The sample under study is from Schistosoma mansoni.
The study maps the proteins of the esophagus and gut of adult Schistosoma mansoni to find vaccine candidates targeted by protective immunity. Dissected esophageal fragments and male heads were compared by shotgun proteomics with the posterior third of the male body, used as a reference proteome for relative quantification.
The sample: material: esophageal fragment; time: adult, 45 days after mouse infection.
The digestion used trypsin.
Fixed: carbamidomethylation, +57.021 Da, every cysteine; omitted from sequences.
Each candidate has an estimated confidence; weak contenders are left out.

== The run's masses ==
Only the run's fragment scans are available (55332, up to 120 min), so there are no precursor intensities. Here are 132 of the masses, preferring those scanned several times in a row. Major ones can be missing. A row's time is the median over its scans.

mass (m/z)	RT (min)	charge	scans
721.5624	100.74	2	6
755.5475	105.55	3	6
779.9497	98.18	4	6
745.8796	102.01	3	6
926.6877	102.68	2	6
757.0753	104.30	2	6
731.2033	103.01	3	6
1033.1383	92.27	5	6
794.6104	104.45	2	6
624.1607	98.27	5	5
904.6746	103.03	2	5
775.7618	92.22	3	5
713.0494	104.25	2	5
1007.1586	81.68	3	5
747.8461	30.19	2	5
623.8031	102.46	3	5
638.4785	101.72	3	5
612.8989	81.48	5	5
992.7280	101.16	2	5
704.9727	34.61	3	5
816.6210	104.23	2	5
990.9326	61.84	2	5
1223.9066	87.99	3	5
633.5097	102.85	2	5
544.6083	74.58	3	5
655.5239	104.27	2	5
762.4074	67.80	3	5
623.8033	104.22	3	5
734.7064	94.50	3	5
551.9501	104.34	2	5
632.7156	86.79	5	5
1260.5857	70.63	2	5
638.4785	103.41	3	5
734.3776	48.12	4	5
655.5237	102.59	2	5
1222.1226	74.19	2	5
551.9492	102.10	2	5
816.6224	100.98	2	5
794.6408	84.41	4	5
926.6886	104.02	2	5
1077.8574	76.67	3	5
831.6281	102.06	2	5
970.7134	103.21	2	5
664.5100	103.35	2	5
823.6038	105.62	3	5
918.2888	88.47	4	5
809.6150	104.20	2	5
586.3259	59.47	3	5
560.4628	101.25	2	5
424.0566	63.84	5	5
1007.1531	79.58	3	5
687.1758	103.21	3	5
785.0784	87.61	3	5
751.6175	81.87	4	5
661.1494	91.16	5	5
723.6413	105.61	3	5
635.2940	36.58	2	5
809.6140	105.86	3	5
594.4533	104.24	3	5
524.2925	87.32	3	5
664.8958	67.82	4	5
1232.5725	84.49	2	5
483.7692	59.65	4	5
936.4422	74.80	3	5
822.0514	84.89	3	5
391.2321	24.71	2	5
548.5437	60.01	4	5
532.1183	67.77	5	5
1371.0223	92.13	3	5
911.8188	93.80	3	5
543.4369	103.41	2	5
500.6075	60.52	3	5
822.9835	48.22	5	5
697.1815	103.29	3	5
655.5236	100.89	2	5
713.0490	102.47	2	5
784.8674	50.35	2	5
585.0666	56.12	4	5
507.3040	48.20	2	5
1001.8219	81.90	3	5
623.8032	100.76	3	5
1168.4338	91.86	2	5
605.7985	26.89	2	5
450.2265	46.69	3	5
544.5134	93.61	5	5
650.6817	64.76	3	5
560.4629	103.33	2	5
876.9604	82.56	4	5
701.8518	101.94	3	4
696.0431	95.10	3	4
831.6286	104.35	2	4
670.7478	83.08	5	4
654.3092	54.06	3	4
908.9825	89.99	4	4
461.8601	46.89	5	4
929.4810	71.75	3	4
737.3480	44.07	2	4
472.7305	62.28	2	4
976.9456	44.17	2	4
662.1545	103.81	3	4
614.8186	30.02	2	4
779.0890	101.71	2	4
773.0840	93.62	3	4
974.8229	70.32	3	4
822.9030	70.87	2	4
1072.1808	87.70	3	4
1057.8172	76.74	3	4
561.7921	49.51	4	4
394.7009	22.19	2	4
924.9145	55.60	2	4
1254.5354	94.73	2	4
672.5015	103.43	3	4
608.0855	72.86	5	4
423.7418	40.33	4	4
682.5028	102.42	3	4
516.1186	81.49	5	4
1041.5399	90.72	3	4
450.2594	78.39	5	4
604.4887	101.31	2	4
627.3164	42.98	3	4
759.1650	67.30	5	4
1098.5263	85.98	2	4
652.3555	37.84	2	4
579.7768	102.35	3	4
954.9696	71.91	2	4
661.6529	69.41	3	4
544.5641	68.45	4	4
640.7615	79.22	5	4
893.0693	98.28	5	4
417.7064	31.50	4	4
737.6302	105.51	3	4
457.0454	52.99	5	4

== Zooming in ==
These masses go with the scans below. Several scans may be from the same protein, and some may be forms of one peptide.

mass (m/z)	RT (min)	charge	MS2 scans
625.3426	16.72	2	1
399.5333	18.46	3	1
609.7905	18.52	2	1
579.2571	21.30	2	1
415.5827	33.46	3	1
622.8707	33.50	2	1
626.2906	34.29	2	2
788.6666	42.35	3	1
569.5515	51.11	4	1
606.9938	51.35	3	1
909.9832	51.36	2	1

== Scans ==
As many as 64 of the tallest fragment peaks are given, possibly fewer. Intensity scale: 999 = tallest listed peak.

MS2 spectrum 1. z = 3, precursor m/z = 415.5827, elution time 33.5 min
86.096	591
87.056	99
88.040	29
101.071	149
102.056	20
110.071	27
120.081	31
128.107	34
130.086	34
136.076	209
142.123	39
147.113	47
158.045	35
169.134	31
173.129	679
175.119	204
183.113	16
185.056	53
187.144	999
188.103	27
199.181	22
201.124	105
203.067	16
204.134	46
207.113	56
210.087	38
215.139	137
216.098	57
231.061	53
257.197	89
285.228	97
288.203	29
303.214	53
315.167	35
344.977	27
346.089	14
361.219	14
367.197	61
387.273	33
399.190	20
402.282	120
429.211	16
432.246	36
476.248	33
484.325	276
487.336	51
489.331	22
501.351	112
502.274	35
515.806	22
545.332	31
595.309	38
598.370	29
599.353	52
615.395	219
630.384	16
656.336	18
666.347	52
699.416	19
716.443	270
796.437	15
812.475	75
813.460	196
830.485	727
Ion assignments: {"86.096": "Imm-L/I", "87.056": "Imm-N", "173.129": "internal-LS-CO", "175.119": "y1", "183.113": "internal-LS-H2O", "187.144": "a2", "188.103": "internal-NT-CO", "201.124": "internal-LS", "215.139": "b2", "216.098": "internal-NT", "303.214": "y2", "315.167": "internal-SIN", "402.282": "y3", "429.211": "internal-NTNV", "484.325": "y4-NH3", "501.351": "y4", "515.806": "y9++", "598.370": "y5-NH3", "615.395": "y5", "699.416": "y6-NH3", "716.443": "y6", "812.475": "y7-H2O", "813.460": "y7-NH3", "830.485": "y7"}
Candidate: TLSINTNVVKR (99%)
From: Tubulin-specific chaperone A (A0A3Q0KCZ4)

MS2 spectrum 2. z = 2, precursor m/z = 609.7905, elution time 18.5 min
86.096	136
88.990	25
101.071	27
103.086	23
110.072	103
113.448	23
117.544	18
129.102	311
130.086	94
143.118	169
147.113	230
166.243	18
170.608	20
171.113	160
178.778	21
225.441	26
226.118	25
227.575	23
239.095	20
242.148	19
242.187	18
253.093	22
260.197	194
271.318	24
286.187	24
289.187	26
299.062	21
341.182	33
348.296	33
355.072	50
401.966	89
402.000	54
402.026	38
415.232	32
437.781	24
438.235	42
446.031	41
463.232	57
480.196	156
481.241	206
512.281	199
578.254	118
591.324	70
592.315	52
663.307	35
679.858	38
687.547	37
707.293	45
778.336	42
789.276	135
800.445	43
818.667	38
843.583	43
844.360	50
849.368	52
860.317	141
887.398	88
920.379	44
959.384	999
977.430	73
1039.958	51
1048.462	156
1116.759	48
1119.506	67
Ion assignments: {"86.096": "Imm-L/I", "101.071": "Imm-Q", "110.072": "Imm-H", "129.102": "y1-H2O", "130.086": "y1-NH3", "143.118": "a2", "147.113": "y1", "171.113": "b2", "242.148": "b3", "242.187": "y2-H2O", "253.093": "internal-HD", "260.197": "y2", "480.196": "b9++", "512.281": "y4", "663.307": "y5", "707.293": "b7", "778.336": "y6", "844.360": "b8", "849.368": "y7", "959.384": "b9", "977.430": "y8", "1048.462": "y9", "1119.506": "y10"}
Candidate: VAAQADEHDIK with a sodium ion in place of a proton (+21.982 Da); the site is not settled (90%)
From: Tubulin-specific chaperone A (A0A3Q0KCZ4)

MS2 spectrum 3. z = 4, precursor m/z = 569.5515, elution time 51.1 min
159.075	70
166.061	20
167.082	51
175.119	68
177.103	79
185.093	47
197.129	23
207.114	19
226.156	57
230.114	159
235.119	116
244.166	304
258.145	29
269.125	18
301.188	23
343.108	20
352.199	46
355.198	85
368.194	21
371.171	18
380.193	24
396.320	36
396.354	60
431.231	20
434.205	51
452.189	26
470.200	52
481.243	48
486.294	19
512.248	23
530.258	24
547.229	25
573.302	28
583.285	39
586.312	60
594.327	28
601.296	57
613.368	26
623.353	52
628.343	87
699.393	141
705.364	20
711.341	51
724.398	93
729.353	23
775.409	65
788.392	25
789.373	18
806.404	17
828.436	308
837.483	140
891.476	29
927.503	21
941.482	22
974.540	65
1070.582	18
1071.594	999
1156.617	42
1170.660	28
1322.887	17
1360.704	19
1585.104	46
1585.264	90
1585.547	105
Ion assignments: {"159.075": "internal-SA", "197.129": "internal-VP", "226.156": "y2-H2O", "230.114": "internal-SAA", "235.119": "internal-PH", "244.166": "y2", "258.145": "internal-SGL", "352.199": "internal-HLT", "355.198": "y3-H2O", "380.193": "internal-HIE", "470.200": "b7-H2O", "481.243": "internal-THIE", "486.294": "y4", "573.302": "a8", "583.285": "b8-H2O", "586.312": "internal-PHLTH", "601.296": "b8", "623.353": "y5", "699.393": "internal-PHLTHI", "711.341": "b10-H2O", "724.398": "y6", "729.353": "b10", "837.483": "y7", "974.540": "y8", "1071.594": "y9", "1170.660": "y10"}
Candidate: AAGGSSGLAGFSAAVPHLTHIEPK (90%)
From: Mitochondrial import receptor subunit TOM22 homolog (G4VLT9)

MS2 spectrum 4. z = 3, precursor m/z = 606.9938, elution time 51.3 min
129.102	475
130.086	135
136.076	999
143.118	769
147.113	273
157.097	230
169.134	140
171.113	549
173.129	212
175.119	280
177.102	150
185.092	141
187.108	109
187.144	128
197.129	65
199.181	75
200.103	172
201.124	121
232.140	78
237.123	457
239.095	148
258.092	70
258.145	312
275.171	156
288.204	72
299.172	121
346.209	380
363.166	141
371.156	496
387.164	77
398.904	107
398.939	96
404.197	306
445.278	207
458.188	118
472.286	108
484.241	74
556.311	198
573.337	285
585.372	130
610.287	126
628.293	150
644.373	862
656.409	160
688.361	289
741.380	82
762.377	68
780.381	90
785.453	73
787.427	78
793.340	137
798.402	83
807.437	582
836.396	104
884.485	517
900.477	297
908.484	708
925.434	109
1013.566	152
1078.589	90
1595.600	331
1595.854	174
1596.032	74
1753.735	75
Ion assignments: {"129.102": "y1-H2O", "130.086": "y1-NH3", "136.076": "Imm-Y", "143.118": "a2", "147.113": "y1", "157.097": "internal-SP-CO", "171.113": "b2", "185.092": "internal-SP", "187.108": "internal-VS", "200.103": "internal-AQ", "258.145": "b3", "275.171": "y2", "299.172": "internal-AQV", "346.209": "y3", "363.166": "internal-YAQ", "371.156": "internal-PSAD", "445.278": "y4", "484.241": "internal-PSADL", "556.311": "y5-NH3", "573.337": "y5", "610.287": "b7-H2O", "628.293": "b7", "644.373": "y6", "741.380": "b8", "798.402": "b9", "807.437": "y7", "908.484": "y8", "1078.589": "y10"}
Candidate: AVSPSADLGITYAQVAQK (99%)
From: LsmAD domain-containing protein (A0A5K4F317)
Probably co-isolated: VTLDEALISPR [z=2] - y1 175.119, b2 201.124, y4 472.286, y5 585.372, y6 656.409, y7 785.453, y8 900.477, y9 1013.566

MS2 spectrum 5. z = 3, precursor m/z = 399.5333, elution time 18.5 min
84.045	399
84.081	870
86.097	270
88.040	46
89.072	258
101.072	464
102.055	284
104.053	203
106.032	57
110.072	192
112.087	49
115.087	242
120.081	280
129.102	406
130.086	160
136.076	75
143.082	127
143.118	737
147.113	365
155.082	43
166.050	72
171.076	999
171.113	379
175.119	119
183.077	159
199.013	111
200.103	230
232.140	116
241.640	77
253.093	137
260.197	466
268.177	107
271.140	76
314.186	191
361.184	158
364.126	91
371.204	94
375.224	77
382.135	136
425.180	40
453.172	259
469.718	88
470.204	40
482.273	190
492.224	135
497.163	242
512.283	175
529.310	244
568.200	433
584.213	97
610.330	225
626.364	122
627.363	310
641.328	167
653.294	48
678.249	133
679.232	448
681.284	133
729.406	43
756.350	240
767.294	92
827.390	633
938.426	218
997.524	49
Relative to scan 2, the neutral mass is about 21.99 Da lighter. The peaks in common include scan 2's b2, y1, y2 and y4. Shifted by that mass: scan 2's y5 to 641.328, y6 to 756.350, y7 to 827.390.
Ion assignments: {"84.045": "Imm-E-H2O", "84.081": "Imm-K-NH3", "86.097": "Imm-L/I", "88.040": "Imm-D", "101.072": "Imm-Q", "102.055": "Imm-E", "110.072": "Imm-H", "129.102": "y1-H2O", "130.086": "y1-NH3", "143.118": "a2", "147.113": "y1", "171.113": "b2", "260.197": "y2", "271.140": "internal-AAQ", "364.126": "internal-DEH-H2O", "375.224": "y3", "382.135": "internal-DEH", "453.172": "internal-ADEH", "469.718": "y8-NH3++", "497.163": "internal-DEHD", "512.283": "y4", "641.328": "y5", "756.350": "y6", "827.390": "y7", "938.426": "y8-NH3"}
Candidate: VAAQADEHDIK (90%)
From: Tubulin-specific chaperone A (A0A3Q0KCZ4)

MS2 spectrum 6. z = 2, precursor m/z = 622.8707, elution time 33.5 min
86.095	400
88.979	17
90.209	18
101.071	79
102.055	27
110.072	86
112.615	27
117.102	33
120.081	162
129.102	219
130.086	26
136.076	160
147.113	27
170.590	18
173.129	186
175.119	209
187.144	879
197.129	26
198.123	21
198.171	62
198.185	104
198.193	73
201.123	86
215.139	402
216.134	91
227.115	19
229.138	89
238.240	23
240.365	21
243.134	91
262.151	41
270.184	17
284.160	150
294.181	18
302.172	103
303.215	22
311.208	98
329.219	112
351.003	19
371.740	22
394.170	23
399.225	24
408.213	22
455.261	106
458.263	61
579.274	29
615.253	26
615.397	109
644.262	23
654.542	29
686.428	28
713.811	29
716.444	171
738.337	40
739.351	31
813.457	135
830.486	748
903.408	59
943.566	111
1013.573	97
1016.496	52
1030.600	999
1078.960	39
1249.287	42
Same neutral mass as scan 1, in a different charge state and at about the same time. Shared peaks include that scan's b2, y1, y2, y5, y6 and y7.
Ion assignments: {"86.095": "Imm-L/I", "173.129": "internal-LS-CO", "175.119": "y1", "187.144": "a2", "197.129": "b2-H2O", "201.123": "internal-LS", "215.139": "b2", "284.160": "b3-H2O", "302.172": "b3", "303.215": "y2", "615.397": "y5", "716.444": "y6", "813.457": "y7-NH3", "830.486": "y7", "943.566": "y8", "1013.573": "y9-NH3", "1030.600": "y9"}
Candidate: TLSINTNVVKR (99%)
From: Tubulin-specific chaperone A (A0A3Q0KCZ4)

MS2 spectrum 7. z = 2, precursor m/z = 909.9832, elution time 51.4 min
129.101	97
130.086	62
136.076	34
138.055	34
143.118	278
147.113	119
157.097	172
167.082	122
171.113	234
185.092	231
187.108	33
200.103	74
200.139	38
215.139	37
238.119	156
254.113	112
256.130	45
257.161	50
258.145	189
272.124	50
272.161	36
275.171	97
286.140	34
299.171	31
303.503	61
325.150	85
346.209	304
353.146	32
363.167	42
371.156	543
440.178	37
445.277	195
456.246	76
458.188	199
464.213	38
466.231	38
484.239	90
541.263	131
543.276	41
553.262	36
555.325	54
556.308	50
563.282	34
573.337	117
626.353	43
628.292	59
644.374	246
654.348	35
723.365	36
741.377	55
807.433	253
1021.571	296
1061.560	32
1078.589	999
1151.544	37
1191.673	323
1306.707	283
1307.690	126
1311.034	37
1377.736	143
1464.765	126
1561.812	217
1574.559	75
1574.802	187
The same neutral mass as scan 4, at another charge and at about the same time. The peaks in common include that scan's y1, y2, y3, y4, y5, y6, y7 and y10.
Ion assignments: {"129.101": "y1-H2O", "130.086": "y1-NH3", "136.076": "Imm-Y", "143.118": "a2", "147.113": "y1", "157.097": "internal-SP-CO", "167.082": "internal-SP-H2O", "171.113": "b2", "185.092": "internal-SP", "187.108": "internal-VS", "200.103": "internal-AQ", "215.139": "internal-IT", "238.119": "internal-PSA-H2O", "254.113": "internal-SPS-H2O", "256.130": "internal-PSA", "257.161": "y2-H2O", "258.145": "b3", "272.124": "internal-SPS", "272.161": "internal-GIT", "275.171": "y2", "286.140": "internal-DLG", "299.171": "internal-AQV", "346.209": "y3", "363.167": "internal-YAQ", "371.156": "internal-PSAD", "445.277": "y4", "464.213": "internal-TYAQ", "484.239": "internal-PSADL", "541.263": "internal-PSADLG", "556.308": "y5-NH3", "573.337": "y5", "628.292": "b7", "644.374": "y6", "723.365": "b8-H2O", "741.377": "b8", "807.433": "y7", "1021.571": "y9", "1061.560": "y10-NH3", "1078.589": "y10", "1191.673": "y11", "1306.707": "y12", "1377.736": "y13", "1464.765": "y14", "1561.812": "y15"}
Candidate: AVSPSADLGITYAQVAQK (99%)
From: LsmAD domain-containing protein (A0A5K4F317)

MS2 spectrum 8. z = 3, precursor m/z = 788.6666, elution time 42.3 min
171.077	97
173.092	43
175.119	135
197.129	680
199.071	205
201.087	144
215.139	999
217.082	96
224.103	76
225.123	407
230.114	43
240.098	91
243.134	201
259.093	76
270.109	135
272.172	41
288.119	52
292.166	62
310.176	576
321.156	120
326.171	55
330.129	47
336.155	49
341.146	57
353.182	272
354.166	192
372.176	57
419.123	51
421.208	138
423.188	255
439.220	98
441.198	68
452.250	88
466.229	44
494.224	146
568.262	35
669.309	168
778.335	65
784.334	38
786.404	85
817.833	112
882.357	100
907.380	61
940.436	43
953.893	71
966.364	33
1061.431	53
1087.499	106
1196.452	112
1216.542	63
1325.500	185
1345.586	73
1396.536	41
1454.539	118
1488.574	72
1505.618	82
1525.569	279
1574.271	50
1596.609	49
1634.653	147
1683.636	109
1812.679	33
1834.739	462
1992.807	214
Ion assignments: {"173.092": "internal-AE-CO", "199.071": "internal-ES-H2O", "201.087": "internal-AE", "215.139": "a2", "217.082": "internal-ES", "225.123": "b2-H2O", "230.114": "internal-SAA", "243.134": "b2", "259.093": "internal-EE", "270.109": "internal-ESA-H2O", "288.119": "internal-ESA", "292.166": "y2-H2O", "310.176": "y2", "330.129": "internal-AEE", "354.166": "b3-H2O", "372.176": "b3", "419.123": "internal-EEC", "421.208": "y3-H2O", "439.220": "y3", "441.198": "b4-H2O", "568.262": "y4", "669.309": "y5", "784.334": "y6", "817.833": "y12++", "882.357": "y13++", "940.436": "y7", "1061.431": "y17++", "1087.499": "y8", "1216.542": "y9", "1345.586": "y10", "1505.618": "y11", "1634.653": "y12", "1834.739": "y14", "1992.807": "y16"}
Candidate: ELESAAEECEEFRDTEEYK (99%)
From: Tubulin-specific chaperone A (A0A3Q0KCZ4)

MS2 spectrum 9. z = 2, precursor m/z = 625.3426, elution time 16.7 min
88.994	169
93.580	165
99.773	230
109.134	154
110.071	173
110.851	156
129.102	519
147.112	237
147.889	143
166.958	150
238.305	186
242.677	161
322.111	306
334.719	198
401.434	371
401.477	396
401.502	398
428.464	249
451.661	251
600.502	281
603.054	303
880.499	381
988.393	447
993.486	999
Ion assignments: nothing assigned
Candidate: unassigned

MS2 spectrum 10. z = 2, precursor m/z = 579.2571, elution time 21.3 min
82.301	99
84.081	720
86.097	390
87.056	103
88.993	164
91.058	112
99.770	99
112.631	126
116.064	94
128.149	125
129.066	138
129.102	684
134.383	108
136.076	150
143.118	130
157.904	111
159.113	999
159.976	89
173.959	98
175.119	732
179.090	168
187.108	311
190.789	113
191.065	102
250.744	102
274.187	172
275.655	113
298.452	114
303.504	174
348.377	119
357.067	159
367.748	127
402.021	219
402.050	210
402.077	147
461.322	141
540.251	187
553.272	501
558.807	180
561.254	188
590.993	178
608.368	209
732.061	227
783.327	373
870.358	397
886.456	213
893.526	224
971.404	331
Ion assignments: {"136.076": "Imm-Y", "159.113": "a2", "175.119": "y1", "187.108": "b2", "553.272": "y4", "783.327": "y6", "870.358": "y7", "971.404": "y8"}
Candidate: SVTSDDSQYR (99%)
From: Proline-rich protein PRCC (A0A3Q0KMF0)

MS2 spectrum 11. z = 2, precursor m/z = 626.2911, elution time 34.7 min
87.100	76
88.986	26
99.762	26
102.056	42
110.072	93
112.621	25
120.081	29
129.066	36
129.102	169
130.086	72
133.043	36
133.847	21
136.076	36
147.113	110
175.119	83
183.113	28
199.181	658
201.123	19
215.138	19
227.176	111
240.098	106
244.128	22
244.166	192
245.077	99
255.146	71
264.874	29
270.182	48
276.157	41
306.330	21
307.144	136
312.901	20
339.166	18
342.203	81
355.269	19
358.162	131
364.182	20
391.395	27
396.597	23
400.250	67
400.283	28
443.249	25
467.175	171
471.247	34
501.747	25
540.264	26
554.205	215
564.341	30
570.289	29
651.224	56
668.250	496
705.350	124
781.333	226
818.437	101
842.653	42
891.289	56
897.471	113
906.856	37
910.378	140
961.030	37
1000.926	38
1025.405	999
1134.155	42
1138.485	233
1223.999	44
Ion assignments: {"102.056": "Imm-E", "129.102": "y1-H2O", "130.086": "y1-NH3", "133.043": "Imm-C(cam)", "147.113": "y1", "199.181": "a2", "227.176": "b2", "245.077": "internal-DE", "307.144": "y2", "342.203": "b3", "358.162": "internal-LDE", "443.249": "a4", "467.175": "y3", "471.247": "b4", "554.205": "y4", "651.224": "y5-NH3", "668.250": "y5", "781.333": "y6", "910.378": "y7", "1025.405": "y8", "1138.485": "y9"}
Candidate: ILDEINSCCK (99%)
From: Mitochondrial import receptor subunit TOM22 homolog (G4VLT9)

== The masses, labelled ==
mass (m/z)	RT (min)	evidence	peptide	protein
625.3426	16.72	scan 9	unassigned	-
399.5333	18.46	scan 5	VAAQADEHDIK	Tubulin-specific chaperone A (A0A3Q0KCZ4)
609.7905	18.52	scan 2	VAAQADEHDIK with a sodium ion in place of a proton (+21.982 Da) (unlocalised)	Tubulin-specific chaperone A (A0A3Q0KCZ4)
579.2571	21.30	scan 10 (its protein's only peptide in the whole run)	SVTSDDSQYR	Proline-rich protein PRCC (A0A3Q0KMF0) (rests on one peptide)
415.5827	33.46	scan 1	TLSINTNVVKR	Tubulin-specific chaperone A (A0A3Q0KCZ4)
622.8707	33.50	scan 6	TLSINTNVVKR	Tubulin-specific chaperone A (A0A3Q0KCZ4)
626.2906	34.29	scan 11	ILDEINSCCK	Mitochondrial import receptor subunit TOM22 homolog (G4VLT9)
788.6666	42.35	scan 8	ELESAAEECEEFRDTEEYK	Tubulin-specific chaperone A (A0A3Q0KCZ4)
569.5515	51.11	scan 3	AAGGSSGLAGFSAAVPHLTHIEPK	Mitochondrial import receptor subunit TOM22 homolog (G4VLT9)
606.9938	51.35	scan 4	AVSPSADLGITYAQVAQK	LsmAD domain-containing protein (A0A5K4F317)
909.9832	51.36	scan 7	AVSPSADLGITYAQVAQK	LsmAD domain-containing protein (A0A5K4F317)

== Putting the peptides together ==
- Scans 1, 2, 5, 6 and 8: 3 peptides of Tubulin-specific chaperone A (A0A3Q0KCZ4). These scans cover residues 8-18, 41-51 and 77-95 of its 109 residues.
- Scans 3 and 11: 2 peptides of Mitochondrial import receptor subunit TOM22 homolog (G4VLT9). These scans cover residues 53-62 and 163-186 of its 186 residues.